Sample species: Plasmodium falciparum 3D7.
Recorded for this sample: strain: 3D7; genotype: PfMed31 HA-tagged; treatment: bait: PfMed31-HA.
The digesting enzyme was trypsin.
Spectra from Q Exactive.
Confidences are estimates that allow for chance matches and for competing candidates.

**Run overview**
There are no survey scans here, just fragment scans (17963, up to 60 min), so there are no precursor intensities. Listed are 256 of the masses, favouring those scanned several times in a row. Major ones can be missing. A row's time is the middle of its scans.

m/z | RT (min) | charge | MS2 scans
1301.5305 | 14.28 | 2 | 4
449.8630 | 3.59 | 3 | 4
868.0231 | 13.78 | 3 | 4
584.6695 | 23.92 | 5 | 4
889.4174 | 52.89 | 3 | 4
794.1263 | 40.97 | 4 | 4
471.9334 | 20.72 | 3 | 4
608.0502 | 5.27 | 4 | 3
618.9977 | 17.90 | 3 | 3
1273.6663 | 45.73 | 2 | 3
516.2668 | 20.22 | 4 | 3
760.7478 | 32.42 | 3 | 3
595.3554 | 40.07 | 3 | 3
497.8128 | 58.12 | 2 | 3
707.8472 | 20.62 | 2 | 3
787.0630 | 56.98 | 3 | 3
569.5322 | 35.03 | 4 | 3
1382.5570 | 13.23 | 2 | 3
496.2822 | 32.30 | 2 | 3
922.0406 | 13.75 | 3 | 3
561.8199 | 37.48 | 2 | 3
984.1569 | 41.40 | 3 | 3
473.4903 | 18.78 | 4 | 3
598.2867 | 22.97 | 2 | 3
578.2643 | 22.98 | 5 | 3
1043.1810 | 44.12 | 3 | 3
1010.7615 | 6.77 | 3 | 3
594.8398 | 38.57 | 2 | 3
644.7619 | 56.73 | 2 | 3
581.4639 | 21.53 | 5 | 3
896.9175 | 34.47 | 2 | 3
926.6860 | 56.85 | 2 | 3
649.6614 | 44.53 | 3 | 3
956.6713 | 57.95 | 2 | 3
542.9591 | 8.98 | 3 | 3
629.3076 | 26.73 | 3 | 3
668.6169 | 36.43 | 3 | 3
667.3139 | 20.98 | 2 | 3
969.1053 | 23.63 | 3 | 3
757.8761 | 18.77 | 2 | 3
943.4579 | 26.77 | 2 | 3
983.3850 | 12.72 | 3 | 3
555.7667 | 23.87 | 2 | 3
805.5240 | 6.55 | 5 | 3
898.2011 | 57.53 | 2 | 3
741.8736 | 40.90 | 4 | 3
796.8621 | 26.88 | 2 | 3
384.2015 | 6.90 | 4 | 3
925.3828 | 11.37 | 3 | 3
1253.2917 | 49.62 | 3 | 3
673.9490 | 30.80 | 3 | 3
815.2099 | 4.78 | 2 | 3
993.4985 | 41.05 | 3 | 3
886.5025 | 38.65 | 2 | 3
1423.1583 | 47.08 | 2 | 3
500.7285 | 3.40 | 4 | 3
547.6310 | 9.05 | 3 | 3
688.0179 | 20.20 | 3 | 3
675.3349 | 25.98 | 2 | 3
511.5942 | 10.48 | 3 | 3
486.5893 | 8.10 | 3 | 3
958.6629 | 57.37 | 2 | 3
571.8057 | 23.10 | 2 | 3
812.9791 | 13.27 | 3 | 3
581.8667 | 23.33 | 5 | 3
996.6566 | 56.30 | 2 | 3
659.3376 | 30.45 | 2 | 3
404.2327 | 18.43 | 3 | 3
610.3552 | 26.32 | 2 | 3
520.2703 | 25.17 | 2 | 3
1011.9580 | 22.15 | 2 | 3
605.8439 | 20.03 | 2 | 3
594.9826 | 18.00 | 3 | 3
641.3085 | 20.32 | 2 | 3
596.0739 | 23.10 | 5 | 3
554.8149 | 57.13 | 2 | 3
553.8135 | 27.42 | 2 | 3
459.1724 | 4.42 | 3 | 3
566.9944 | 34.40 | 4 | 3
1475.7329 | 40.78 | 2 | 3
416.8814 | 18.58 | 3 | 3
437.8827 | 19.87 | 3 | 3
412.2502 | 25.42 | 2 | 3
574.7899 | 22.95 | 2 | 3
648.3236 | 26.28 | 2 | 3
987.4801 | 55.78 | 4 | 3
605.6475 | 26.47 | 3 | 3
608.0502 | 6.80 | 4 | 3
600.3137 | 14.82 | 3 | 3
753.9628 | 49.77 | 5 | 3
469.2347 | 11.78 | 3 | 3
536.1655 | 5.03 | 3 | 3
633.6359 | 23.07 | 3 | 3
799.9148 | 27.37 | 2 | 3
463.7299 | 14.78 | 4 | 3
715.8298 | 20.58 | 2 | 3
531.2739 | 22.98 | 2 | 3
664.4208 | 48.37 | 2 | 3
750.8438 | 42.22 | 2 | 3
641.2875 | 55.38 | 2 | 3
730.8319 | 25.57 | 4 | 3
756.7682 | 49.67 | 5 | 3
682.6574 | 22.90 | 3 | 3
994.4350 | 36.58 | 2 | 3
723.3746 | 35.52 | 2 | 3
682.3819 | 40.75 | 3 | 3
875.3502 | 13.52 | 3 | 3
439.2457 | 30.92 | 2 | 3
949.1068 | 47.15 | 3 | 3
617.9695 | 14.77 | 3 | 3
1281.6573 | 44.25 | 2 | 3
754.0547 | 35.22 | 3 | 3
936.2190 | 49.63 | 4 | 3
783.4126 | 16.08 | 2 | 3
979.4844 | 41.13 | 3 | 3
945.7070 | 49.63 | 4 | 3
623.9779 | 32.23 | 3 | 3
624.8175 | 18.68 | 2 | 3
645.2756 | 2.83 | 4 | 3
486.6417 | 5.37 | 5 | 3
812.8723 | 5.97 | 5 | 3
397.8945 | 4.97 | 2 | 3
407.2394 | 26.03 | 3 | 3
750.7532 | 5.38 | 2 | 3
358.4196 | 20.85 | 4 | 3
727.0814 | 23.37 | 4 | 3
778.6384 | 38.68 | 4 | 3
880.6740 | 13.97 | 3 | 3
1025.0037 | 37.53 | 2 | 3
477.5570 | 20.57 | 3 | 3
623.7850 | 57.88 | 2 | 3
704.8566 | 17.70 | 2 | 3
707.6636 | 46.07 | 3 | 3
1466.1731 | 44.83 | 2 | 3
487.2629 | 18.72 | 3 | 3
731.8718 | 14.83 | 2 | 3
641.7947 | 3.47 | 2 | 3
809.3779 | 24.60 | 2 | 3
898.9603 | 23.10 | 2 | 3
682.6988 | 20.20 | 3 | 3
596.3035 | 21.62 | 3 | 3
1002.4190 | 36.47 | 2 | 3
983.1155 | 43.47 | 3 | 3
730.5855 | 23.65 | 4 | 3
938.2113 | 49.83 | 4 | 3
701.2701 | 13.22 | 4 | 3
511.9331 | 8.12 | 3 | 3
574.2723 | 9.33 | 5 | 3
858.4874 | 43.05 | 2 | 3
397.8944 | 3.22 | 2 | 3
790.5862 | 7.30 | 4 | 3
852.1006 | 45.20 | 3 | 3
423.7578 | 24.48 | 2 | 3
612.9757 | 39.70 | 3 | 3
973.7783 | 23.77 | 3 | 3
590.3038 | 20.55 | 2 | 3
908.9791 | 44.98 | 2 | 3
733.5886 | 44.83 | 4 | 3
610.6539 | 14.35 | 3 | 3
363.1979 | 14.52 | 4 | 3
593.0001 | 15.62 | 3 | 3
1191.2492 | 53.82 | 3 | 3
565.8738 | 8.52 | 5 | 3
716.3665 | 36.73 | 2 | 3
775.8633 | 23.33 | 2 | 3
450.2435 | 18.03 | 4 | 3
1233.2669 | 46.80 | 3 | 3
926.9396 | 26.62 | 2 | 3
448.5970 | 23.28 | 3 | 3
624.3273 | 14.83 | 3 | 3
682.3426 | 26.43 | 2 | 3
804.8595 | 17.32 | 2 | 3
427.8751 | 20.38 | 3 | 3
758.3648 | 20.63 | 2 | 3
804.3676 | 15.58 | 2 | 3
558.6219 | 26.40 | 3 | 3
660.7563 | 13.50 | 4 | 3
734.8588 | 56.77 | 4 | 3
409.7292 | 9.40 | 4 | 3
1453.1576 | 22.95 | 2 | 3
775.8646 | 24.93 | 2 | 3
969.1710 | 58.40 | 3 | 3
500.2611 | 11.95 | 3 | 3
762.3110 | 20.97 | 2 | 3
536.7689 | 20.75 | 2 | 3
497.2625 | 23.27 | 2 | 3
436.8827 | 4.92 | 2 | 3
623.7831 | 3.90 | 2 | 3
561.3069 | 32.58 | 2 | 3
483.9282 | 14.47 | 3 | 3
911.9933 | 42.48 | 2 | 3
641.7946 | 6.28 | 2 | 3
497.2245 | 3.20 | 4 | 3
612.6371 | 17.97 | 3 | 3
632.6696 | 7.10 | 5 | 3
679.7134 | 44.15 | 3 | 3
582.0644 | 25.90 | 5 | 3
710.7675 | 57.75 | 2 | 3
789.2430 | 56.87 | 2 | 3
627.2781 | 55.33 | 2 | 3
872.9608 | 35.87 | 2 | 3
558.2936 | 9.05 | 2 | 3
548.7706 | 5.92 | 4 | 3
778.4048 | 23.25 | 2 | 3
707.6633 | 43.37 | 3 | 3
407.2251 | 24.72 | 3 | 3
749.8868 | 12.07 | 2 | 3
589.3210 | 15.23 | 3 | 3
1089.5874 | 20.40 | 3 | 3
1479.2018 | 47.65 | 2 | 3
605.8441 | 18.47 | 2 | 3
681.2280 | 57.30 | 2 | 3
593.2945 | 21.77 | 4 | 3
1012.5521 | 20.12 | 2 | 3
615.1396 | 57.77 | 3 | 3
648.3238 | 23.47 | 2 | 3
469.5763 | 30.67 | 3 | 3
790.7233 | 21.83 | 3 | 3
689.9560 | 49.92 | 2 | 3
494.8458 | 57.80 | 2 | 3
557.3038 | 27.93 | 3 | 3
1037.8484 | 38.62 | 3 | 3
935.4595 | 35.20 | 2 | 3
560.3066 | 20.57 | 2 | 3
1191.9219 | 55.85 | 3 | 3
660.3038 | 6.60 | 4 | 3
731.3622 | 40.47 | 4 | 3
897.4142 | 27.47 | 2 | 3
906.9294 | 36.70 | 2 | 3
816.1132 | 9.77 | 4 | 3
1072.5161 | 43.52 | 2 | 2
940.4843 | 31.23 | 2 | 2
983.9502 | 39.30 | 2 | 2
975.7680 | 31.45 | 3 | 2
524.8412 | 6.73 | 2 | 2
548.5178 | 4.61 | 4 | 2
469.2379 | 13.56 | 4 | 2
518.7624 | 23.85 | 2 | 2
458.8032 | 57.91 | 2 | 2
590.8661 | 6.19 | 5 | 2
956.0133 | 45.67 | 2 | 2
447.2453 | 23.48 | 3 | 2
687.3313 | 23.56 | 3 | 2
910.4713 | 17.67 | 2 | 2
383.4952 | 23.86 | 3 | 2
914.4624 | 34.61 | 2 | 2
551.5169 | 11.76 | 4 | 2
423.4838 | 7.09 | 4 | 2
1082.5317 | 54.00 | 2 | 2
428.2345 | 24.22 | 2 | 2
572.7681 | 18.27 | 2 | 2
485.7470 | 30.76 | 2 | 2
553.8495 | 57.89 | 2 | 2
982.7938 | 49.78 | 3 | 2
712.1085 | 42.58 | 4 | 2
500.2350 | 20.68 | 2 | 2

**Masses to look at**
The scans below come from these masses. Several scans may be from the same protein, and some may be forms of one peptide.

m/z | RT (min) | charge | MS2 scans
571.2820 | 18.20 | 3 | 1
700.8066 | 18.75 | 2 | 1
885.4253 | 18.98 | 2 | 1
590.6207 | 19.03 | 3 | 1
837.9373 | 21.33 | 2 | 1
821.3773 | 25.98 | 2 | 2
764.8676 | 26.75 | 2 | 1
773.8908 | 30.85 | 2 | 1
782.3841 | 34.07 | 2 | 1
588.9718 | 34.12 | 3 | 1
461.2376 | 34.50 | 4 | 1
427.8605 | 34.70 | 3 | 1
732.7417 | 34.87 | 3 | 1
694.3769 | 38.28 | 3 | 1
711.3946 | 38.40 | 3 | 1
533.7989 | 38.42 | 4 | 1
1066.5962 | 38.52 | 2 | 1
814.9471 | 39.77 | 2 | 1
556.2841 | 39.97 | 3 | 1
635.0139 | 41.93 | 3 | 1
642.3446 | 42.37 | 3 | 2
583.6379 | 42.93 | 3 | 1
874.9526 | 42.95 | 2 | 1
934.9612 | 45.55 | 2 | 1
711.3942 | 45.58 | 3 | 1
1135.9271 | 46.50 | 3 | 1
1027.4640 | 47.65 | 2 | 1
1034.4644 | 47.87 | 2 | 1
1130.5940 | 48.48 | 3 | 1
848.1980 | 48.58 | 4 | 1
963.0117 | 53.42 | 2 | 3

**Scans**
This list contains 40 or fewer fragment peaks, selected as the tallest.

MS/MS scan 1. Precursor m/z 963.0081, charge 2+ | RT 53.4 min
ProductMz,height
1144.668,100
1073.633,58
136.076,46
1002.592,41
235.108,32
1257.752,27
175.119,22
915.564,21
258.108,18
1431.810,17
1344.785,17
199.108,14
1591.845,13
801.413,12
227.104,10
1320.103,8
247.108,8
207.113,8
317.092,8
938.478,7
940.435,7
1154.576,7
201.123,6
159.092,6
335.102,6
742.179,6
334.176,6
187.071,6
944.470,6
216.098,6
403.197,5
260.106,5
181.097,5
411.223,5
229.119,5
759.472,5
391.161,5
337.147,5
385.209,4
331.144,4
Likeliest peptide: YAVC[Carbamidomethyl]SSIAASGVTSLVLAR (prob. 99%)
Source protein: Large ribosomal subunit protein uL4 (PF3D7_0507100, Q8I431)
Annotated peaks: imm Y (136.08) | y1 (175.12) | int SI (201.12) | a2 (207.11) | int ASG (216.10) | b2 (235.11) | int VC[Carbamidomethyl] (260.11) | int C[Carbamidomethyl]SS-H2O (317.09) | int AVC[Carbamidomethyl] (331.14) | b3 (334.18) | int C[Carbamidomethyl]SS (335.10) | y7 (759.47) | y9 (915.56) | y10 (1002.59) | y11 (1073.63) | y12 (1144.67) | y13 (1257.75) | y14 (1344.79) | y15 (1431.81) | y16 (1591.85)

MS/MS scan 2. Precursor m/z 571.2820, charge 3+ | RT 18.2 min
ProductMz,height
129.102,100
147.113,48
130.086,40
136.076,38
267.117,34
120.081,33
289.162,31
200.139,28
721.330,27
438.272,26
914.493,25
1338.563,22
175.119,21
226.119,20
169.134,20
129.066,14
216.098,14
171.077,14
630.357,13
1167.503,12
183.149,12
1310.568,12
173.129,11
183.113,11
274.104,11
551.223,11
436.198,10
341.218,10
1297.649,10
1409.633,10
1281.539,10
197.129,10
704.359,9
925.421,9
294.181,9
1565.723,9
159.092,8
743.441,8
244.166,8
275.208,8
Likeliest peptide: NGPLIIYENDNGVKK with a calcium ion in place of two protons (+37.947 Da) (unlocalised) (prob. 40%) or anything else (prob. 60%)
Source protein: Large ribosomal subunit protein uL4 (PF3D7_0507100, Q8I431), if the peptide is right
Annotated peaks: y1-H2O (129.10) | y1-NH3 (130.09) | imm Y (136.08) | y1 (147.11) | y2 (275.21) | b10 (1167.50) | b11 (1281.54) | a12 (1310.57) | b12 (1338.56) | b14 (1565.72)

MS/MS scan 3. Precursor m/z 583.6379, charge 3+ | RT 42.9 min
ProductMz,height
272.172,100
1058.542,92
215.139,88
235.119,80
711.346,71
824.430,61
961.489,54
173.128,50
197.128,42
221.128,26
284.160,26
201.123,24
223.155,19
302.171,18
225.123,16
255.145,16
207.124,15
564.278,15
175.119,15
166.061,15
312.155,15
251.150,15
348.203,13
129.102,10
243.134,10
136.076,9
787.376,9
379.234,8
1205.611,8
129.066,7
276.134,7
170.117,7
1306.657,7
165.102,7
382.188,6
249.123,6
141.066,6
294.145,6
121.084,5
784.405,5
Likeliest peptide: ELSLTFPHIFYEPR (prob. 99%)
Source protein: Ribosome production factor 1, putative (PF3D7_0921800, C0H549)
Annotated peaks: imm Y (136.08) | int LS-CO (173.13) | y1 (175.12) | int LS (201.12) | int PH-CO (207.12) | a2 (215.14) | int TF-CO (221.13) | int HI-CO (223.16) | b2-H2O (225.12) | int PH (235.12) | b2 (243.13) | int TF (249.12) | int HI (251.15) | y2-NH3 (255.15) | y2 (272.17) | a3 (302.17) | b3-H2O (312.16) | int PHI (348.20) | int FPH (382.19) | y4 (564.28) | y5 (711.35) | int PHIFYE (787.38) | y6 (824.43) | y7 (961.49) | y8 (1058.54) | y9 (1205.61) | y10 (1306.66)

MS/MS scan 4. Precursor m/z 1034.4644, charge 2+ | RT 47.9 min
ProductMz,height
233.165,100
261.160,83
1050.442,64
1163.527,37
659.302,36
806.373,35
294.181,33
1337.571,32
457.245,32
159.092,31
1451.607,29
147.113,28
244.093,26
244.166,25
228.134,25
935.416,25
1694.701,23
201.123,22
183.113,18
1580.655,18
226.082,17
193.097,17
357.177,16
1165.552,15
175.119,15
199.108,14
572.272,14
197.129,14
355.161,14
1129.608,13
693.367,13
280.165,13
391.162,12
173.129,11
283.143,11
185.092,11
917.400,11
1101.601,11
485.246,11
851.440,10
Likeliest peptide: FLLNENC[Propionamide]IDEFSDYFK (prob. 90%)
Source protein: Ribosome production factor 1, putative (PF3D7_0921800, C0H549)
Annotated peaks: y1 (147.11) | int NE-H2O (226.08) | int LN (228.13) | a2 (233.17) | int NE (244.09) | b2 (261.16) | y2 (294.18) | int LNE (357.18) | y3 (457.25) | y4 (572.27) | y5 (659.30) | y6 (806.37) | y7-H2O (917.40) | y7 (935.42) | y8 (1050.44) | y9 (1163.53) | y10 (1337.57) | y11 (1451.61) | y12 (1580.66) | y13 (1694.70)

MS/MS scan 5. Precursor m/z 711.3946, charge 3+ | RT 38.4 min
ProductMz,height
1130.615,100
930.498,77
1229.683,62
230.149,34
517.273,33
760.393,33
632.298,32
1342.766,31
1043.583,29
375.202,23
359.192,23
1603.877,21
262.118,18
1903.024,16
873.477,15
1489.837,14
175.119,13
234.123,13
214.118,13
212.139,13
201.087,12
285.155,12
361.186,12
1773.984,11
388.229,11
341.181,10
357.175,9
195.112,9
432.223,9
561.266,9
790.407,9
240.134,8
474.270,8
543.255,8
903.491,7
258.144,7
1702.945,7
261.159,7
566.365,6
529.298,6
Likeliest peptide: TKEAVNFLVSLGLKDEVNR (prob. 99%)
Source protein: Large ribosomal subunit protein uL4 (PF3D7_0507100, Q8I431)
Annotated peaks: y1 (175.12) | int EA (201.09) | b2-H2O (212.14) | int VN (214.12) | b2 (230.15) | int NF-CO (234.12) | int KE-H2O (240.13) | int KE (258.14) | int FL (261.16) | int NF (262.12) | int AVN (285.16) | b3-H2O (341.18) | b3 (359.19) | int VNF (361.19) | int NFL (375.20) | y3 (388.23) | int AVNF (432.22) | int VNFL (474.27) | y4 (517.27) | b5 (529.30) | y5 (632.30) | y6 (760.39) | b7 (790.41) | y7 (873.48) | b8 (903.49) | y8 (930.50) | y9 (1043.58) | y10 (1130.62) | y11 (1229.68) | y12 (1342.77) | y13 (1489.84) | y14 (1603.88) | y15 (1702.95) | y16 (1773.98) | y17 (1903.02)

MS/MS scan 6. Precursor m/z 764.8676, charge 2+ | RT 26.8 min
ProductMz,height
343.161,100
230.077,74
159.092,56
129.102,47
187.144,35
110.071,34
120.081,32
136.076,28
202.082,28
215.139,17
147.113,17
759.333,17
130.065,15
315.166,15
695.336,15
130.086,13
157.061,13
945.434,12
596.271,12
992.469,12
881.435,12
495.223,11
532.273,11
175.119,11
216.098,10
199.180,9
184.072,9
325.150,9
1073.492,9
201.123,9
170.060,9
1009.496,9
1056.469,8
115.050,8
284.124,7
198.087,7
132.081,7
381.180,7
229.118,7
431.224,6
Likeliest peptide: NDLIQSVYTNM[Oxidation]SK (prob. 99%)
Source protein: Large ribosomal subunit protein uL4 (PF3D7_0507100, Q8I431)
Annotated peaks: y1-H2O (129.10) | y1-NH3 (130.09) | imm Y (136.08) | y1 (147.11) | int QS-H2O (198.09) | int DL-CO (201.12) | a2 (202.08) | int QS (216.10) | int DL (229.12) | b2 (230.08) | a3 (315.17) | b3-H2O (325.15) | b3 (343.16) | y3 (381.18) | y4-CH4SO (431.22) | y4 (495.22) | y5-CH4SO (532.27) | y5 (596.27) | y6-CH4SO (695.34) | y6 (759.33) | y8-CH4SO (881.44) | y8 (945.43) | y9-CH4SO (1009.50) | y9-NH3 (1056.47) | y9 (1073.49)

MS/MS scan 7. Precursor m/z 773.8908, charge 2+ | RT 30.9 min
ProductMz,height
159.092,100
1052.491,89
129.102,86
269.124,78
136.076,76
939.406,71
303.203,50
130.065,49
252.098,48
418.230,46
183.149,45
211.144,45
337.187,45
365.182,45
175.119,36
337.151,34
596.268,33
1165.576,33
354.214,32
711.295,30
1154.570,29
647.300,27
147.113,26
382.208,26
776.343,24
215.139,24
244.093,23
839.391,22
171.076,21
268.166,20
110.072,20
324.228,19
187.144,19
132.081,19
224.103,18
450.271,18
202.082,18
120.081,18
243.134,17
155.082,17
Likeliest peptide: NGPLIIYENDN[Deamidated]GVK (prob. 99%)
Source protein: Large ribosomal subunit protein uL4 (PF3D7_0507100, Q8I431)
Annotated peaks: y1-H2O (129.10) | imm Y (136.08) | y1 (147.11) | int GP (155.08) | int PL-CO (183.15) | int PL (211.14) | int EN (244.09) | b3-NH3 (252.10) | int GPL (268.17) | b3 (269.12) | y3 (303.20) | int PLI (324.23) | a4 (354.21) | b4-NH3 (365.18) | b4 (382.21) | y4 (418.23) | y6 (647.30) | y7 (776.34) | y8 (939.41) | y9 (1052.49) | y10 (1165.58)

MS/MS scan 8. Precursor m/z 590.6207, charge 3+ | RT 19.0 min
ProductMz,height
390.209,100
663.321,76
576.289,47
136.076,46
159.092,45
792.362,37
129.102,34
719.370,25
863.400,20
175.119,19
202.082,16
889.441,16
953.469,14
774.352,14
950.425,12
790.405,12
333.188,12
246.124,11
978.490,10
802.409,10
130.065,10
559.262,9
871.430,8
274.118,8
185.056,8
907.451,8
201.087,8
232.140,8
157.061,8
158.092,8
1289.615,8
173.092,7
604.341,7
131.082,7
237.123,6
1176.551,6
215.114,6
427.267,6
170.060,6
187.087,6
Likeliest peptide: KLGAGYETSAESWGTGR (prob. 99%)
Source protein: Large ribosomal subunit protein uL4 (PF3D7_0507100, Q8I431)
Annotated peaks: imm Y (136.08) | y1-NH3 (158.09) | imm W (159.09) | int AE-CO (173.09) | y1 (175.12) | int AE (201.09) | y2-NH3 (215.11) | y2 (232.14) | int SW-CO (246.12) | int SW (274.12) | y3 (333.19) | y4 (390.21) | b5 (427.27) | y5-NH3 (559.26) | y5 (576.29) | y6 (663.32) | b7 (719.37) | y7-H2O (774.35) | y7 (792.36) | b8-H2O (802.41) | y8 (863.40) | b9-H2O (889.44) | b9 (907.45) | y9 (950.43) | b10 (978.49) | b12-H2O (1176.55)

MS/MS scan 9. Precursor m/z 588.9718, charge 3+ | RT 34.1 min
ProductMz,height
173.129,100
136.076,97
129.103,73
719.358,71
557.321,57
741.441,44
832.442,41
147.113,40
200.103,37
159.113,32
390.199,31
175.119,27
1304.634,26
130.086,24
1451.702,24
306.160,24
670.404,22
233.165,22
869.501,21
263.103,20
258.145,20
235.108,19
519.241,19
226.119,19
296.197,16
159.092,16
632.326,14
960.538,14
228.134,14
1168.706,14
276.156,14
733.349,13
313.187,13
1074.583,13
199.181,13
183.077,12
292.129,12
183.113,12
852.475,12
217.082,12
Likeliest peptide: LSIFDDNKISLENEK (prob. 99%)
Source protein: Ribosome production factor 1, putative (PF3D7_0921800, C0H549)
Annotated peaks: y1-H2O (129.10) | y1-NH3 (130.09) | y1 (147.11) | a2 (173.13) | b2-H2O (183.11) | int FD-CO (235.11) | y2-H2O (258.15) | int FD (263.10) | y2 (276.16) | b3-H2O (296.20) | y3 (390.20) | y4 (519.24) | y5 (632.33) | y6 (719.36) | y7 (832.44) | y8 (960.54) | y9 (1074.58) | y11 (1304.63) | y12 (1451.70)

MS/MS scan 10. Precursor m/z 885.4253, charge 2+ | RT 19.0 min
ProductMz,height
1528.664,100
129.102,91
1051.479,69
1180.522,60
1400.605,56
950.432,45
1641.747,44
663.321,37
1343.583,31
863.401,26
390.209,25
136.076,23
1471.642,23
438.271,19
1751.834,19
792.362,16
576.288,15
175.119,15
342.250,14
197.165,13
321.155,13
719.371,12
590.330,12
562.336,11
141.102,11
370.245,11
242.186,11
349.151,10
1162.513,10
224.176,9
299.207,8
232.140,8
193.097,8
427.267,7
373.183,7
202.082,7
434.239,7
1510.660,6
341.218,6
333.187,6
The same neutral mass as scan 8, at another charge and at about the same time. The peaks in common include that scan's y2, y3, y4, y5, y6, y7, y8 and y9.
Likeliest peptide: KLGAGYETSAESWGTGR (prob. 99%)
Source protein: Large ribosomal subunit protein uL4 (PF3D7_0507100, Q8I431)
Annotated peaks: imm Y (136.08) | y1 (175.12) | b2-H2O (224.18) | y2 (232.14) | b2 (242.19) | b3 (299.21) | y3 (333.19) | a4 (342.25) | int GAGY (349.15) | b4 (370.25) | y4-NH3 (373.18) | y4 (390.21) | b5 (427.27) | a6 (562.34) | y5 (576.29) | b6 (590.33) | y6 (663.32) | b7 (719.37) | y7 (792.36) | y8 (863.40) | y9 (950.43) | y10 (1051.48) | y11-H2O (1162.51) | y11 (1180.52) | y12 (1343.58) | y13 (1400.61) | y14 (1471.64) | y15-H2O (1510.66) | y15 (1528.66) | y16 (1641.75)

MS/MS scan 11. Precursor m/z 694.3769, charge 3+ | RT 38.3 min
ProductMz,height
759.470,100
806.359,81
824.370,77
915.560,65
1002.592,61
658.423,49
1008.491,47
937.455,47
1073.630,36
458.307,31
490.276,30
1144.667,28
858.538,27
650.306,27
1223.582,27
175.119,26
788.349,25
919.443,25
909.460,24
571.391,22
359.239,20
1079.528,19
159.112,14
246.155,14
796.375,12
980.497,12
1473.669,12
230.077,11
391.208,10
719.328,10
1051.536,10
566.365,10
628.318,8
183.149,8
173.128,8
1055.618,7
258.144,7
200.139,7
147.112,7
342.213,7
Against scan 1, the neutral mass is about 156.11 Da heavier. Shared peaks include scan 1's y1, y7, y9, y10, y11 and y12. Shifted by that mass: scan 1's b2 to 391.21 (b3 here), b3 to 490.28 (b4 here).
Likeliest peptide: RYAVC[Carbamidomethyl]SSIAASGVTSLVLAR (prob. 99%)
Source protein: Large ribosomal subunit protein uL4 (PF3D7_0507100, Q8I431)
Annotated peaks: y1 (175.12) | y2 (246.16) | int GVT (258.14) | y3-NH3 (342.21) | y3 (359.24) | b3 (391.21) | y4 (458.31) | b4 (490.28) | y5 (571.39) | b5 (650.31) | y6 (658.42) | b6-H2O (719.33) | y7 (759.47) | a7 (796.38) | b7-H2O (806.36) | b7 (824.37) | y8 (858.54) | a8 (909.46) | y9 (915.56) | b8-H2O (919.44) | b8 (937.46) | a9 (980.50) | y10 (1002.59) | b9 (1008.49) | a10 (1051.54) | y11-H2O (1055.62) | y11 (1073.63) | b10 (1079.53) | y12 (1144.67) | b12 (1223.58)

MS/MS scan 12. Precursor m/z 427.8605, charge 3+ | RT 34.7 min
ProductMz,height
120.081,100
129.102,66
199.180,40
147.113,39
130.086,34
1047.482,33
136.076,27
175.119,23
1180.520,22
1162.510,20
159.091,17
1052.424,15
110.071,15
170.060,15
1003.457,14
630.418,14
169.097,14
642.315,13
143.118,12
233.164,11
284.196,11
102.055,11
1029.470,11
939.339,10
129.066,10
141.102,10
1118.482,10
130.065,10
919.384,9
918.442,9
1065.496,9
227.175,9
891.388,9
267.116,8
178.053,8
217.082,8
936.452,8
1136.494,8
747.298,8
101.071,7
Likeliest peptide: not identified

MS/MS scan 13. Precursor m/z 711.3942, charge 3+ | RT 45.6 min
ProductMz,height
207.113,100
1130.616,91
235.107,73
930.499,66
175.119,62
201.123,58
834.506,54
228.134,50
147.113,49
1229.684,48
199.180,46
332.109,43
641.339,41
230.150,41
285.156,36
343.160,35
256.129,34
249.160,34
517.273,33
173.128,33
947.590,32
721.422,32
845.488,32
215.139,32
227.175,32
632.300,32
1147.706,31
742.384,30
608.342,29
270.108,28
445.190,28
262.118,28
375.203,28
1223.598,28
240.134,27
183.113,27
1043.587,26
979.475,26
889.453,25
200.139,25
Same precursor as scan 5, but 7 min later. Recurring here: that scan's b2, y1, y4, y5, y8, y9, y10 and y11.
Likeliest peptide: TKEAVNFLVSLGLKDEVNR (prob. 90%)
Source protein: Large ribosomal subunit protein uL4 (PF3D7_0507100, Q8I431)
Annotated peaks: y1 (175.12) | b2 (230.15) | int AVN (285.16) | int EVN (343.16) | int NFL (375.20) | y4 (517.27) | y5 (632.30) | y6-H2O (742.38) | y8 (930.50) | y9 (1043.59) | y10 (1130.62) | y11 (1229.68)

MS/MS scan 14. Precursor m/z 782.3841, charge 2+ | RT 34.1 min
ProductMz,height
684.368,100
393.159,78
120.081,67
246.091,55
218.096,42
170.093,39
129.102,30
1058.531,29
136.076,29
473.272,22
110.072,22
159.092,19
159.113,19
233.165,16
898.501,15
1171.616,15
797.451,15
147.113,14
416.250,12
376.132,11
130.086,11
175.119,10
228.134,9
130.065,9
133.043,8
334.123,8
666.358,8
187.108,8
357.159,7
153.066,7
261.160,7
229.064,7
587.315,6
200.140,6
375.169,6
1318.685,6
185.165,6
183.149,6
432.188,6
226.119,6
Likeliest peptide: NMFIC[Carbamidomethyl]TLPNGPTAK (prob. 99%)
Source protein: Ribosome production factor 1, putative (PF3D7_0921800, C0H549)
Annotated peaks: imm F (120.08) | y1-H2O (129.10) | y1-NH3 (130.09) | imm C(cam) (133.04) | y1 (147.11) | y2-H2O (200.14) | a2 (218.10) | b2-NH3 (229.06) | int FI-CO (233.17) | b2 (246.09) | int FI (261.16) | int IC[Carbamidomethyl]T-H2O (357.16) | int IC[Carbamidomethyl]T (375.17) | b3-NH3 (376.13) | b3 (393.16) | y4 (416.25) | y5 (473.27) | y6 (587.32) | y7-H2O (666.36) | y7 (684.37) | y8 (797.45) | y9 (898.50) | y10 (1058.53) | y11 (1171.62) | y12 (1318.69)

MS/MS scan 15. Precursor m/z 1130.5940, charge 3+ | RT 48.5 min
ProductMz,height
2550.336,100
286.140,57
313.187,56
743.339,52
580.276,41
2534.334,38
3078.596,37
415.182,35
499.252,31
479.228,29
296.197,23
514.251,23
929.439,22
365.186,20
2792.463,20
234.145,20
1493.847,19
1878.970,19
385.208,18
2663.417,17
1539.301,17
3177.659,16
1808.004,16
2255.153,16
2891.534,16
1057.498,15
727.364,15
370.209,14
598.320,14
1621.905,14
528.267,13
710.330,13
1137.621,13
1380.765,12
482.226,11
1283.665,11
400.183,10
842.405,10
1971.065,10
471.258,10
Likeliest peptide: NVVGEVEIPVVFQTPIRNDLIQSVYTNMSK (prob. 99%)
Source protein: Large ribosomal subunit protein uL4 (PF3D7_0507100, Q8I431)
Annotated peaks: y2 (234.15) | int VGE (286.14) | int PVV (296.20) | b3 (313.19) | y3 (365.19) | b4 (370.21) | int VVGE (385.21) | int GEVE (415.18) | a5 (471.26) | y4 (479.23) | b5-NH3 (482.23) | b5 (499.25) | y5 (580.28) | b6 (598.32) | b7-NH3 (710.33) | b7 (727.36) | y6 (743.34) | y7 (842.41) | y8 (929.44) | y9 (1057.50) | y11 (1283.67) | y27²⁺ (1539.30) | y16 (1878.97) | y19 (2255.15) | y22 (2550.34) | y23 (2663.42) | y24 (2792.46) | y25 (2891.53)

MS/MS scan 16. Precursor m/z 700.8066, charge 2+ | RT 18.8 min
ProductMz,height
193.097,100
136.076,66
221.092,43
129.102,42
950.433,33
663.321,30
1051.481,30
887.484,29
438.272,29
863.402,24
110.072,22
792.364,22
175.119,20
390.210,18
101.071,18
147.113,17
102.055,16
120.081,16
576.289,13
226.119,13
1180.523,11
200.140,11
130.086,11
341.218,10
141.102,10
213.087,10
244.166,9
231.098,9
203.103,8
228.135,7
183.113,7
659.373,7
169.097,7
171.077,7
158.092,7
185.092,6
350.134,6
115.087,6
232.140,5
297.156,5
Relative to scan 10, this peptide measures about 369.24 Da lighter. Recurring here: that scan's y4, y5, y6, y7, y8, y9, y10 and y11. Shifted by that mass: that scan's b6 to 221.09 (b2 here), b7 to 350.13 (b3 here).
Likeliest peptide: GYETSAESWGTGR (prob. 99%)
Source protein: Large ribosomal subunit protein uL4 (PF3D7_0507100, Q8I431)
Annotated peaks: imm E (102.06) | imm Y (136.08) | y1-NH3 (158.09) | y1 (175.12) | a2 (193.10) | int ET-CO (203.10) | int ET-H2O (213.09) | b2 (221.09) | int ET (231.10) | y2 (232.14) | b3 (350.13) | y4 (390.21) | y5 (576.29) | y6 (663.32) | y7 (792.36) | y8 (863.40) | y9 (950.43) | y10 (1051.48) | y11 (1180.52)

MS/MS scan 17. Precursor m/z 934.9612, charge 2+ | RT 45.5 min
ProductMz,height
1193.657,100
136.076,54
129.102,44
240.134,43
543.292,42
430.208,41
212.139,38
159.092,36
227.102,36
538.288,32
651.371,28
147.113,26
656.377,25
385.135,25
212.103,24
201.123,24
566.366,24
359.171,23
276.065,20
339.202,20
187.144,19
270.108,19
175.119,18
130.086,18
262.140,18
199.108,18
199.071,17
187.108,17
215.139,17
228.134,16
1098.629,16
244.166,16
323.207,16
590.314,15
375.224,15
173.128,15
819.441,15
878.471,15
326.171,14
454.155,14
Likeliest peptide: ESADC[Carbamidomethyl]IPNFAIIYLDK (prob. 90%)
Source protein: Eukaryotic translation initiation factor 3 subunit C (PF3D7_1206200, Q8I5Y3)
Annotated peaks: y1-H2O (129.10) | y1-NH3 (130.09) | imm Y (136.08) | y1 (147.11) | b2-H2O (199.07) | y2 (262.14) | b3-H2O (270.11) | int PNF (359.17) | y3 (375.22) | b4-H2O (385.14) | int PNFA (430.21) | y4 (538.29) | int PNFAI (543.29) | y5 (651.37) | int PNFAII (656.38) | y10 (1193.66)

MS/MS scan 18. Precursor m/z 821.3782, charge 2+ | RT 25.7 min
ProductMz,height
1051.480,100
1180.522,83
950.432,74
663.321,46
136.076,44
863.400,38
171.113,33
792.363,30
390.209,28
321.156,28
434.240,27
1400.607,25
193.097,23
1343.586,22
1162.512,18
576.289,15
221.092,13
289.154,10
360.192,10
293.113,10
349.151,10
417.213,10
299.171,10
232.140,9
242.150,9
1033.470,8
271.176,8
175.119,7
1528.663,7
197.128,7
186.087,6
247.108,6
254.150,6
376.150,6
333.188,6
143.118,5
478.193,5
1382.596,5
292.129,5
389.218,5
Relative to scan 10, this peptide measures about 128.09 Da lighter. Recurring here: scan 10's y7, y8, y9, y10, y11, y12, y13 and y15. Moved by the same mass: that scan's b3 to 171.11 (b2 here), b4 to 242.15 (b3 here), b5 to 299.17 (b4 here).
Likeliest peptide: LGAGYETSAESWGTGR (prob. 99%)
Source protein: Large ribosomal subunit protein uL4 (PF3D7_0507100, Q8I431)
Annotated peaks: imm Y (136.08) | a2 (143.12) | b2 (171.11) | y1 (175.12) | int GAG (186.09) | int GY-CO (193.10) | int GY (221.09) | y2 (232.14) | b3 (242.15) | a4 (271.18) | int AGY (292.13) | int YE (293.11) | b4 (299.17) | y3 (333.19) | int GAGY (349.15) | y4 (390.21) | y5 (576.29) | y6 (663.32) | y7 (792.36) | y8 (863.40) | y9 (950.43) | y10-H2O (1033.47) | y10 (1051.48) | y11-H2O (1162.51) | y11 (1180.52) | y12 (1343.59) | y13-H2O (1382.60) | y13 (1400.61) | y15 (1528.66)

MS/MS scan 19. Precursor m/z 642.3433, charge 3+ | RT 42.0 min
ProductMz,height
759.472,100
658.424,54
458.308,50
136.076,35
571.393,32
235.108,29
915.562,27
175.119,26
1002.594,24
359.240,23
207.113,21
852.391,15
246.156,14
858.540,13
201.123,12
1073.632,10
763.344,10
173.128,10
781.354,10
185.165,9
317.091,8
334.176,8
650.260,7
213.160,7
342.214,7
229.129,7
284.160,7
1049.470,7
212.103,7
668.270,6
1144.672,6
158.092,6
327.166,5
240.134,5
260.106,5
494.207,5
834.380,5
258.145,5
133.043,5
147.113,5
The same neutral mass as scan 1, in a different charge state, but 11 min earlier. Shared peaks include scan 1's b2, b3, y1, y7, y9, y10, y11 and y12.
Likeliest peptide: YAVC[Carbamidomethyl]SSIAASGVTSLVLAR (prob. 99%)
Source protein: Large ribosomal subunit protein uL4 (PF3D7_0507100, Q8I431)
Annotated peaks: imm C(cam) (133.04) | imm Y (136.08) | y1-NH3 (158.09) | int SI-CO (173.13) | y1 (175.12) | int LV-CO (185.17) | int SI (201.12) | a2 (207.11) | int LV (213.16) | y2-NH3 (229.13) | b2 (235.11) | int GVT-H2O (240.13) | y2 (246.16) | int GVT (258.15) | int VC[Carbamidomethyl] (260.11) | b3 (334.18) | y3-NH3 (342.21) | y3 (359.24) | y4 (458.31) | b4 (494.21) | y5 (571.39) | b6-H2O (650.26) | y6 (658.42) | b6 (668.27) | y7 (759.47) | b7-H2O (763.34) | b7 (781.35) | b8-H2O (834.38) | b8 (852.39) | y8 (858.54) | y9 (915.56) | y10 (1002.59) | b11-H2O (1049.47) | y11 (1073.63) | y12 (1144.67)

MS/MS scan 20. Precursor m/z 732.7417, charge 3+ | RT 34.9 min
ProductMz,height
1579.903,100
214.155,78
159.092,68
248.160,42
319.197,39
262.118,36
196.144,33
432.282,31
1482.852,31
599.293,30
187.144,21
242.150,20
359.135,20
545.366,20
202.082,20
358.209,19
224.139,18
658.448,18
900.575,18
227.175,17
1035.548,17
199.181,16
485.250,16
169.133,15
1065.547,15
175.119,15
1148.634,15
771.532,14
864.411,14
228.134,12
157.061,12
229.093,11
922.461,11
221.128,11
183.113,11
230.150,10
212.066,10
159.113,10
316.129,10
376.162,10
Likeliest peptide: QIFNNPPENNKEIIILATK (prob. 99%)
Source protein: Eukaryotic translation initiation factor 3 subunit C (PF3D7_1206200, Q8I5Y3)
Annotated peaks: int II-CO (199.18) | a2 (214.16) | b2-H2O (224.14) | int II (227.18) | int NN (229.09) | y2-H2O (230.15) | b2 (242.15) | y2 (248.16) | int FN (262.12) | y3 (319.20) | int FNN (376.16) | y4 (432.28) | b4-H2O (485.25) | y5 (545.37) | b5-H2O (599.29) | y6 (658.45) | y7 (771.53) | y8 (900.58) | y13 (1482.85) | y14 (1579.90)

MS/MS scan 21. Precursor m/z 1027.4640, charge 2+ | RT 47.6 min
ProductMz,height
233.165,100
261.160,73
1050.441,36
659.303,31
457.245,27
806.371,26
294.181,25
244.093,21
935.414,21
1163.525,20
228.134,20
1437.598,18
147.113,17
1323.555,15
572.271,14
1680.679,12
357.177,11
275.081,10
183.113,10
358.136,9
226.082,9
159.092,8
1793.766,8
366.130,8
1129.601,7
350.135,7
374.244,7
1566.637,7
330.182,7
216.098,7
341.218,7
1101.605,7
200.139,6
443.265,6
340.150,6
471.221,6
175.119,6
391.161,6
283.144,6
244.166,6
Compared with scan 4, this peptide measures about 14.00 Da lighter. Recurring here: scan 4's y2, y3, y4, y5, y6, y7, y8 and y9. Shifted by that mass: scan 4's y10 to 1323.56, y11 to 1437.60, y12 to 1566.64, y13 to 1680.68.
Likeliest peptide: FLLNENC[Carbamidomethyl]IDEFSDYFK (prob. 99%)
Source protein: Ribosome production factor 1, putative (PF3D7_0921800, C0H549)
Annotated peaks: y1 (147.11) | int LN-CO (200.14) | int NE-CO (216.10) | int NE-H2O (226.08) | int LN (228.13) | a2 (233.17) | int NE (244.09) | b2 (261.16) | int NC[Carbamidomethyl] (275.08) | y2 (294.18) | int LLN (341.22) | int FSD (350.14) | int LNE (357.18) | int NEN (358.14) | int SDY (366.13) | b3 (374.24) | y3 (457.25) | int LNEN (471.22) | y4 (572.27) | y5 (659.30) | y6 (806.37) | y7 (935.41) | y8 (1050.44) | y9 (1163.53) | y10 (1323.56) | y11 (1437.60) | y12 (1566.64) | y13 (1680.68) | y14 (1793.77)

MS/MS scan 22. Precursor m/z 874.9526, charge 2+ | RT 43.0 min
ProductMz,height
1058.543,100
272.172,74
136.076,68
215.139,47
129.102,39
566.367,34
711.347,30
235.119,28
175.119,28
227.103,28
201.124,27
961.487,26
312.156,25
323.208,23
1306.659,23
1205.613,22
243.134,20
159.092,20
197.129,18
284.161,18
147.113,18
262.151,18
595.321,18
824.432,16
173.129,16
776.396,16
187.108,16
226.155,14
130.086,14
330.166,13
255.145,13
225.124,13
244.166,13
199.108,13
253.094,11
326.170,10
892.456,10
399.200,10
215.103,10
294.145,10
The same neutral mass as scan 3, in a different charge state and at about the same time. Shared peaks include that scan's y1, y2, y5, y6, y7, y8, y9 and y10.
Likeliest peptide: ELSLTFPHIFYEPR (prob. 99%)
Source protein: Ribosome production factor 1, putative (PF3D7_0921800, C0H549)
Annotated peaks: imm Y (136.08) | int LS-CO (173.13) | y1 (175.12) | int EP-CO (199.11) | int LS (201.12) | a2 (215.14) | b2-H2O (225.12) | int EP (227.10) | int PH (235.12) | b2 (243.13) | y2-NH3 (255.15) | y2 (272.17) | b3-H2O (312.16) | b3 (330.17) | y5 (711.35) | y6 (824.43) | y7 (961.49) | y8 (1058.54) | y9 (1205.61) | y10 (1306.66)

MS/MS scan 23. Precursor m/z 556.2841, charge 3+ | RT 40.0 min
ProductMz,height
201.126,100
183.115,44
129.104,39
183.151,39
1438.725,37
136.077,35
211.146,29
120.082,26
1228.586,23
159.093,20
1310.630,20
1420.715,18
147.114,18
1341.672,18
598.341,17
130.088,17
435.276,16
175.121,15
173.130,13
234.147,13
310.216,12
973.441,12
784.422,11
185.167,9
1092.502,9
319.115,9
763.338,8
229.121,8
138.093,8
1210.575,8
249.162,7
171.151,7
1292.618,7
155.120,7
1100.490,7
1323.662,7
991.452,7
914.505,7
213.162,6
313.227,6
Likeliest peptide: EVPLVVSNDIESLSK, carrying a potassium ion in place of a proton (+37.956 Da) at an undetermined site (prob. 40%) or anything else (prob. 60%)
Source protein: Large ribosomal subunit protein uL4 (PF3D7_0507100, Q8I431), if the peptide is right
Annotated peaks: y1-H2O (129.10) | y1-NH3 (130.09) | y1 (147.11) | a2 (201.13) | b2 (229.12) | y2 (234.15) | int VPL (310.22) | b9-H2O (973.44) | b9 (991.45) | y11-H2O (1210.58) | y11 (1228.59) | y12-H2O (1323.66) | y12 (1341.67) | y13-H2O (1420.72) | y13 (1438.73)

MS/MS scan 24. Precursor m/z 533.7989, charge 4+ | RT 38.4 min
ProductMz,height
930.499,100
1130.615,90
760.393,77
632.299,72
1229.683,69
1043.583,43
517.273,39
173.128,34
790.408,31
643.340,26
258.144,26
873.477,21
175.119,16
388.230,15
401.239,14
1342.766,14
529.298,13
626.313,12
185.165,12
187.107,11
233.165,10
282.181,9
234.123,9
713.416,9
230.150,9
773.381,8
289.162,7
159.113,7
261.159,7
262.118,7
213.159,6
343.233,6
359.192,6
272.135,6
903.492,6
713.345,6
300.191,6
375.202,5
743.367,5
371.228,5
Same neutral mass as scan 5, at another charge and at about the same time. Recurring here: scan 5's y5, y6, y7, y8, y9, y10, y11 and y12.
Likeliest peptide: TKEAVNFLVSLGLKDEVNR (prob. 99%)
Source protein: Large ribosomal subunit protein uL4 (PF3D7_0507100, Q8I431)
Annotated peaks: int VS-CO (159.11) | y1 (175.12) | int LV-CO (185.17) | int VS (187.11) | int LV (213.16) | b2 (230.15) | int FL-CO (233.17) | int NF-CO (234.12) | int KE (258.14) | int FL (261.16) | int NF (262.12) | y2-NH3 (272.14) | int LVS-H2O (282.18) | y2 (289.16) | int LVS (300.19) | b3 (359.19) | int SLGL (371.23) | int NFL (375.20) | y3 (388.23) | y4 (517.27) | b5 (529.30) | b6-NH3 (626.31) | y5 (632.30) | b6 (643.34) | y6-NH3 (743.37) | y6 (760.39) | b7-NH3 (773.38) | b7 (790.41) | y7 (873.48) | b8 (903.49) | y8 (930.50) | y9 (1043.58) | y10 (1130.62) | y11 (1229.68) | y12 (1342.77)

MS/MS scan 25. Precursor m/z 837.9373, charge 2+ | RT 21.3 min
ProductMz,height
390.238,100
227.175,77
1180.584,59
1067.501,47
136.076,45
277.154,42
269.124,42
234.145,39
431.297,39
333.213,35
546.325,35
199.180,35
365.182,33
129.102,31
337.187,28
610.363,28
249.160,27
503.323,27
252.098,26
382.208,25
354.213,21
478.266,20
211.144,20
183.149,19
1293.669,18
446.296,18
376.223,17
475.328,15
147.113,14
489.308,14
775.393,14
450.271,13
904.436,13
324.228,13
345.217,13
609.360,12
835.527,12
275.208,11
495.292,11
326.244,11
Relative to scan 7, the neutral mass is about 128.09 Da heavier. Recurring here: scan 7's b3, b4 and y1. Shifted by that mass: that scan's y3 to 431.30 (y4 here), y4 to 546.33 (y5 here), y6 to 775.39 (y7 here), y7 to 904.44 (y8 here), y8 to 1067.50 (y9 here).
Likeliest peptide: NGPLIIYENDN[Deamidated]GVKK (prob. 99%)
Source protein: Large ribosomal subunit protein uL4 (PF3D7_0507100, Q8I431)
Annotated peaks: y1-H2O (129.10) | imm Y (136.08) | y1 (147.11) | int PL-CO (183.15) | int LI-CO (199.18) | int PL (211.14) | int LI (227.18) | int IY-CO (249.16) | b3-NH3 (252.10) | b3 (269.12) | y2 (275.21) | int IY (277.15) | int PLI (324.23) | a4 (354.21) | b4-NH3 (365.18) | b4 (382.21) | int IIY (390.24) | y4 (431.30) | b5-NH3 (478.27) | b5 (495.29) | int LIIY (503.32) | y5 (546.33) | y7 (775.39) | y8 (904.44) | y9 (1067.50) | y10 (1180.58) | y11 (1293.67)

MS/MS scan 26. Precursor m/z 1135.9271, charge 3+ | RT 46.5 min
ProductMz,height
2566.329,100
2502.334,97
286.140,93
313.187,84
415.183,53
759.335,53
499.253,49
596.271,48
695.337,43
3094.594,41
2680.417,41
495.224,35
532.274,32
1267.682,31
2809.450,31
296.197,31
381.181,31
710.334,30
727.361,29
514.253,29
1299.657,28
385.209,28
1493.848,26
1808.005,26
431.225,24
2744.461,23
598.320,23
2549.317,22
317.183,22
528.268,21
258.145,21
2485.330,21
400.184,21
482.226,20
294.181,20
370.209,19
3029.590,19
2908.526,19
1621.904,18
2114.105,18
Compared with scan 15, this peptide measures about 16.00 Da heavier. Recurring here: that scan's b3, b4, b5, b6 and b7. Shifted by that mass: that scan's y3 to 381.18, y4 to 495.22, y5 to 596.27, y6 to 759.34, y11 to 1299.66.
Likeliest peptide: NVVGEVEIPVVFQTPIRNDLIQSVYTNM[Oxidation]SK (prob. 90%)
Source protein: Large ribosomal subunit protein uL4 (PF3D7_0507100, Q8I431)
Annotated peaks: int VGE (286.14) | int PVV (296.20) | b3 (313.19) | y3-CH4SO (317.18) | b4 (370.21) | y3 (381.18) | int VVGE (385.21) | int GEVE (415.18) | y4-CH4SO (431.23) | b5-NH3 (482.23) | y4 (495.22) | b5 (499.25) | y5-CH4SO (532.27) | y5 (596.27) | b6 (598.32) | y6-CH4SO (695.34) | b7-NH3 (710.33) | b7 (727.36) | y6 (759.34) | y11 (1299.66) | y22-CH4SO (2502.33) | y22-NH3 (2549.32) | y22 (2566.33) | y24-CH4SO (2744.46) | y27-CH4SO (3029.59)

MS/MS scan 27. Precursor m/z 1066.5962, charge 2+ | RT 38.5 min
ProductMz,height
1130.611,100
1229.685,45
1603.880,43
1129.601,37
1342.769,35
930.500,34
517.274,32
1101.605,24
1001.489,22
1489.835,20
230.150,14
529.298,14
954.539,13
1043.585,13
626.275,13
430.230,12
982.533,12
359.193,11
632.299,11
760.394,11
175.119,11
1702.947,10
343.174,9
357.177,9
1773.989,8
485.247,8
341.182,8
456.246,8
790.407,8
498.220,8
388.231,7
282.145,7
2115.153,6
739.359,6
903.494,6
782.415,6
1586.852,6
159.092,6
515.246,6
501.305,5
Same neutral mass as scan 24, in a different charge state and at about the same time. Shared peaks include that scan's y4, y5, y6, y8, y9, y10, y11 and y12.
Likeliest peptide: TKEAVNFLVSLGLKDEVNR (prob. 90%)
Source protein: Large ribosomal subunit protein uL4 (PF3D7_0507100, Q8I431)
Annotated peaks: y1 (175.12) | b2 (230.15) | b3-H2O (341.18) | b3 (359.19) | y3 (388.23) | b4 (430.23) | a5 (501.31) | y4 (517.27) | b5 (529.30) | y5 (632.30) | y6 (760.39) | b7 (790.41) | b8 (903.49) | y8 (930.50) | y9 (1043.59) | y10 (1130.61) | y11 (1229.69) | y12 (1342.77) | y13 (1489.84) | y14-NH3 (1586.85) | y14 (1603.88) | y15 (1702.95) | y16 (1773.99)

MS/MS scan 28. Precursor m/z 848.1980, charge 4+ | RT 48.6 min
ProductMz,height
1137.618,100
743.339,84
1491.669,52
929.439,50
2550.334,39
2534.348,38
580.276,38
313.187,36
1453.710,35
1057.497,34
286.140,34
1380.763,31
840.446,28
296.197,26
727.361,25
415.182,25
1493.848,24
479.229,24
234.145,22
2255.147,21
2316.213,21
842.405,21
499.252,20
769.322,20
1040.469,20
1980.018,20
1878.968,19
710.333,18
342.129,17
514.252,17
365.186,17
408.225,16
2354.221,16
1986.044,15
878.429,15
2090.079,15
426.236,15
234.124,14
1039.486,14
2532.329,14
Same neutral mass as scan 15, at another charge and at about the same time. Shared peaks include that scan's y5, y6, y7, y8, y9, y16, y19 and y22.
Likeliest peptide: NVVGEVEIPVVFQTPIRNDLIQSVYTNMSK (prob. 99%)
Source protein: Large ribosomal subunit protein uL4 (PF3D7_0507100, Q8I431)
Annotated peaks: y2 (234.15) | int VGE (286.14) | int PVV (296.20) | b3 (313.19) | y3 (365.19) | int GEVE (415.18) | y4 (479.23) | b5 (499.25) | y5 (580.28) | b7-NH3 (710.33) | b7 (727.36) | y6 (743.34) | b8 (840.45) | y7 (842.41) | y8 (929.44) | y9-H2O (1039.49) | y9-NH3 (1040.47) | y9 (1057.50) | y16 (1878.97) | y17 (1980.02) | b19-NH3 (2090.08) | y19 (2255.15) | y20 (2354.22) | y22-H2O (2532.33) | y22 (2550.33)

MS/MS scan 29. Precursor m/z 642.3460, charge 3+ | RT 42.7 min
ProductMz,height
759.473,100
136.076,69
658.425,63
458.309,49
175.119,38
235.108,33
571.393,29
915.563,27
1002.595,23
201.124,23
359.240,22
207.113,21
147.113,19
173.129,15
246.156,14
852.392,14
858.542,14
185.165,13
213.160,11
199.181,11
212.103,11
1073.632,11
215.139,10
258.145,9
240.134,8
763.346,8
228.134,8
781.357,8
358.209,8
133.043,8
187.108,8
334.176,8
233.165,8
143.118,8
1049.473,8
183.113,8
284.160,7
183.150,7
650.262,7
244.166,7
The same precursor as scan 19. Shared peaks include scan 19's y4, y5, y6, y7, y8, y9, y10 and y11.
Likeliest peptide: YAVC[Carbamidomethyl]SSIAASGVTSLVLAR (prob. 99%)
Source protein: Large ribosomal subunit protein uL4 (PF3D7_0507100, Q8I431)
Annotated peaks: imm C(cam) (133.04) | imm Y (136.08) | int SI-CO (173.13) | y1 (175.12) | int SI-H2O (183.11) | int LV-CO (185.17) | int SI (201.12) | a2 (207.11) | int LV (213.16) | b2 (235.11) | int GVT-H2O (240.13) | y2 (246.16) | int GVT (258.15) | b3 (334.18) | y3 (359.24) | y4 (458.31) | y5 (571.39) | b6-H2O (650.26) | y6 (658.43) | y7 (759.47) | b7-H2O (763.35) | b7 (781.36) | b8 (852.39) | y8 (858.54) | y9 (915.56) | y10 (1002.60) | b11-H2O (1049.47) | y11 (1073.63)

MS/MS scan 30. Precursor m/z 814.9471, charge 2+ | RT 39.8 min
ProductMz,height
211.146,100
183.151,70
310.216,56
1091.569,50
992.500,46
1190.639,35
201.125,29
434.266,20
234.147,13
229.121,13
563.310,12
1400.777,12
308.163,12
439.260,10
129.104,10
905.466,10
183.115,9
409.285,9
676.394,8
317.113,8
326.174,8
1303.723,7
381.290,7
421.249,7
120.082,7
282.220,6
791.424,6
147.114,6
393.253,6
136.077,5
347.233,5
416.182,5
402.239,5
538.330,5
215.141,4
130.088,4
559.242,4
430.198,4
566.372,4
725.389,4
Likeliest peptide: EVPLVVSNDIESLSK (prob. 90%)
Source protein: Large ribosomal subunit protein uL4 (PF3D7_0507100, Q8I431)
Annotated peaks: y1-H2O (129.10) | y1-NH3 (130.09) | y1 (147.11) | int PL-CO (183.15) | a2 (201.13) | int PL (211.15) | b2 (229.12) | y2 (234.15) | b3-H2O (308.16) | int VPL (310.22) | int SND (317.11) | b3 (326.17) | y3 (347.23) | int VPLV (409.29) | int VSND (416.18) | b4-H2O (421.25) | int SNDI (430.20) | y4 (434.27) | b4 (439.26) | b5 (538.33) | y5 (563.31) | y6 (676.39) | y7 (791.42) | y8 (905.47) | y9 (992.50) | y10 (1091.57) | y11 (1190.64) | y12 (1303.72) | y13 (1400.78)

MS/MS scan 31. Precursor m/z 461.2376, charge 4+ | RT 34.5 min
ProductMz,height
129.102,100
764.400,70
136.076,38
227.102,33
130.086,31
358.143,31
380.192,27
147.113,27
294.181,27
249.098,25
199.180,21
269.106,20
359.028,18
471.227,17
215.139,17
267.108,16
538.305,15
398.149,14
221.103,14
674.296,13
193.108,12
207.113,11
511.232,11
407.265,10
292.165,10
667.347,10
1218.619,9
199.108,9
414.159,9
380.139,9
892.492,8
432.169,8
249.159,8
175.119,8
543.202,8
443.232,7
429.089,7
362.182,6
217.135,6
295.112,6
Likeliest peptide: ILEHMYYKPEMLFK (prob. 99%)
Source protein: Eukaryotic translation initiation factor 3 subunit C (PF3D7_1206200, Q8I5Y3)
Annotated peaks: y1-H2O (129.10) | y1-NH3 (130.09) | imm Y (136.08) | y1 (147.11) | a2 (199.18) | y2 (294.18) | int PEM (358.14) | int LEH-H2O (362.18) | int EHM-H2O (380.14) | int LEH (380.19) | int EHM (398.15) | y3 (407.27) | int HMY (432.17) | int PEML (471.23) | int LEHM (511.23) | y4 (538.31) | y5 (667.35) | y6 (764.40) | y7 (892.49) | y9 (1218.62)

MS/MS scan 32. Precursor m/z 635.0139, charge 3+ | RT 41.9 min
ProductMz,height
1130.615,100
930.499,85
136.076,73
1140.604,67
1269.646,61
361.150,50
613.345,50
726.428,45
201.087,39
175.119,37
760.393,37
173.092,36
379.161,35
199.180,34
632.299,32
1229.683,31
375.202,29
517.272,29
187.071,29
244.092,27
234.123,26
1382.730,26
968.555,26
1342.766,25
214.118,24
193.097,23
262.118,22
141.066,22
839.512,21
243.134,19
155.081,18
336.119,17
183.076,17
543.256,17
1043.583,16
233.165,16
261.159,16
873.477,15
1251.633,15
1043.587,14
Compared with scan 13, this peptide measures about 229.14 Da lighter. Shared peaks include scan 13's y1, y4, y5, y8, y9, y10 and y11.
Likeliest peptide: EAVNFLVSLGLKDEVNR (prob. 99%)
Source protein: Large ribosomal subunit protein uL4 (PF3D7_0507100, Q8I431)
Annotated peaks: a2 (173.09) | y1 (175.12) | b2-H2O (183.08) | b2 (201.09) | int NFL (375.20) | y4 (517.27) | b5-H2O (543.26) | y5 (632.30) | y6 (760.39) | y7 (873.48) | y8 (930.50) | y9 (1043.58) | y10 (1130.62) | y11 (1229.68) | y12 (1342.77)
Probable second peptide in the scan: ADGYIIEGDELLFYKR, charge 3, m/z 634.66; its peaks: b2 (187.07) | b3 (244.09) | y4 (613.35) | y5 (726.43) | y6 (839.51) | y7 (968.56) | y9 (1140.60) | y10 (1269.65) | y11 (1382.73)

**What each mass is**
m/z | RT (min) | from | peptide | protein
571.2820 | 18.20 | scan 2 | NGPLIIYENDNGVKK with a calcium ion in place of two protons (+37.947 Da); the site is not settled (only a guess) | Large ribosomal subunit protein uL4 (Q8I431), if the peptide is right
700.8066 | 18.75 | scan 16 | GYETSAESWGTGR | Large ribosomal subunit protein uL4 (Q8I431)
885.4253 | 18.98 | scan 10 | KLGAGYETSAESWGTGR | Large ribosomal subunit protein uL4 (Q8I431)
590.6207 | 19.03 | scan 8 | KLGAGYETSAESWGTGR | Large ribosomal subunit protein uL4 (Q8I431)
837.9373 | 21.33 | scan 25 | NGPLIIYENDN[Deamidated]GVKK | Large ribosomal subunit protein uL4 (Q8I431)
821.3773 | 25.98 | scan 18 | LGAGYETSAESWGTGR | Large ribosomal subunit protein uL4 (Q8I431)
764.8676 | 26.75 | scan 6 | NDLIQSVYTNM[Oxidation]SK | Large ribosomal subunit protein uL4 (Q8I431)
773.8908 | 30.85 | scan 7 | NGPLIIYENDN[Deamidated]GVK | Large ribosomal subunit protein uL4 (Q8I431)
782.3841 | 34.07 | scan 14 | NMFIC[Carbamidomethyl]TLPNGPTAK | Ribosome production factor 1, putative (C0H549)
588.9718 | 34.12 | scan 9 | LSIFDDNKISLENEK | Ribosome production factor 1, putative (C0H549)
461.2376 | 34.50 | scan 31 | ILEHMYYKPEMLFK | Eukaryotic translation initiation factor 3 subunit C (Q8I5Y3)
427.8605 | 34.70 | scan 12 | unknown | -
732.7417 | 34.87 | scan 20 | QIFNNPPENNKEIIILATK | Eukaryotic translation initiation factor 3 subunit C (Q8I5Y3)
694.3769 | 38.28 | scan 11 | RYAVC[Carbamidomethyl]SSIAASGVTSLVLAR | Large ribosomal subunit protein uL4 (Q8I431)
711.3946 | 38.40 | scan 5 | TKEAVNFLVSLGLKDEVNR | Large ribosomal subunit protein uL4 (Q8I431)
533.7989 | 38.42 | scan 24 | TKEAVNFLVSLGLKDEVNR | Large ribosomal subunit protein uL4 (Q8I431)
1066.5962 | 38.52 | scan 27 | TKEAVNFLVSLGLKDEVNR | Large ribosomal subunit protein uL4 (Q8I431)
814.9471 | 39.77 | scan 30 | EVPLVVSNDIESLSK | Large ribosomal subunit protein uL4 (Q8I431)
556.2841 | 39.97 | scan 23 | EVPLVVSNDIESLSK plus a potassium ion in place of a proton (+37.956 Da), site not determined (only a guess) | Large ribosomal subunit protein uL4 (Q8I431), if the peptide is right
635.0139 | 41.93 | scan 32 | EAVNFLVSLGLKDEVNR | Large ribosomal subunit protein uL4 (Q8I431)
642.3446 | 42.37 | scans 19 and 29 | YAVC[Carbamidomethyl]SSIAASGVTSLVLAR | Large ribosomal subunit protein uL4 (Q8I431)
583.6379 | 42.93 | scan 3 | ELSLTFPHIFYEPR | Ribosome production factor 1, putative (C0H549)
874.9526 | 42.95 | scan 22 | ELSLTFPHIFYEPR | Ribosome production factor 1, putative (C0H549)
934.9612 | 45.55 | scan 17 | ESADC[Carbamidomethyl]IPNFAIIYLDK | Eukaryotic translation initiation factor 3 subunit C (Q8I5Y3)
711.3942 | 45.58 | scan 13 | TKEAVNFLVSLGLKDEVNR | Large ribosomal subunit protein uL4 (Q8I431)
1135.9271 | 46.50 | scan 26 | NVVGEVEIPVVFQTPIRNDLIQSVYTNM[Oxidation]SK | Large ribosomal subunit protein uL4 (Q8I431)
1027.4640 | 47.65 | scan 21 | FLLNENC[Carbamidomethyl]IDEFSDYFK | Ribosome production factor 1, putative (C0H549)
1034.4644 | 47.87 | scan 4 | FLLNENC[Propionamide]IDEFSDYFK | Ribosome production factor 1, putative (C0H549)
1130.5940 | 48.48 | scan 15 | NVVGEVEIPVVFQTPIRNDLIQSVYTNMSK | Large ribosomal subunit protein uL4 (Q8I431)
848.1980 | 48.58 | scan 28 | NVVGEVEIPVVFQTPIRNDLIQSVYTNMSK | Large ribosomal subunit protein uL4 (Q8I431)
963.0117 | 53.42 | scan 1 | YAVC[Carbamidomethyl]SSIAASGVTSLVLAR | Large ribosomal subunit protein uL4 (Q8I431)

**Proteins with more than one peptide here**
- Scans 1, 5, 6, 7, 8, 10, 11, 13, 15, 16, 18, 19, 24, 25, 26, 27, 28, 29, 30 and 32: 12 peptides of Large ribosomal subunit protein uL4 (PF3D7_0507100, Q8I431). These scans cover residues 17-46, 55-71, 121-140, 149-182 and 205-219 of its 411 residues. Scans 2 and 23 may belong here too.
- Scans 3, 4, 9, 14, 21 and 22: 4 peptides of Ribosome production factor 1, putative (PF3D7_0921800, C0H549). These scans cover residues 87-117, 142-155 and 188-201 of its 328 residues.
- Scans 17, 20 and 31: 3 peptides of Eukaryotic translation initiation factor 3 subunit C (PF3D7_1206200, Q8I5Y3). These scans cover residues 99-114, 531-544 and 777-795 of its 984 residues.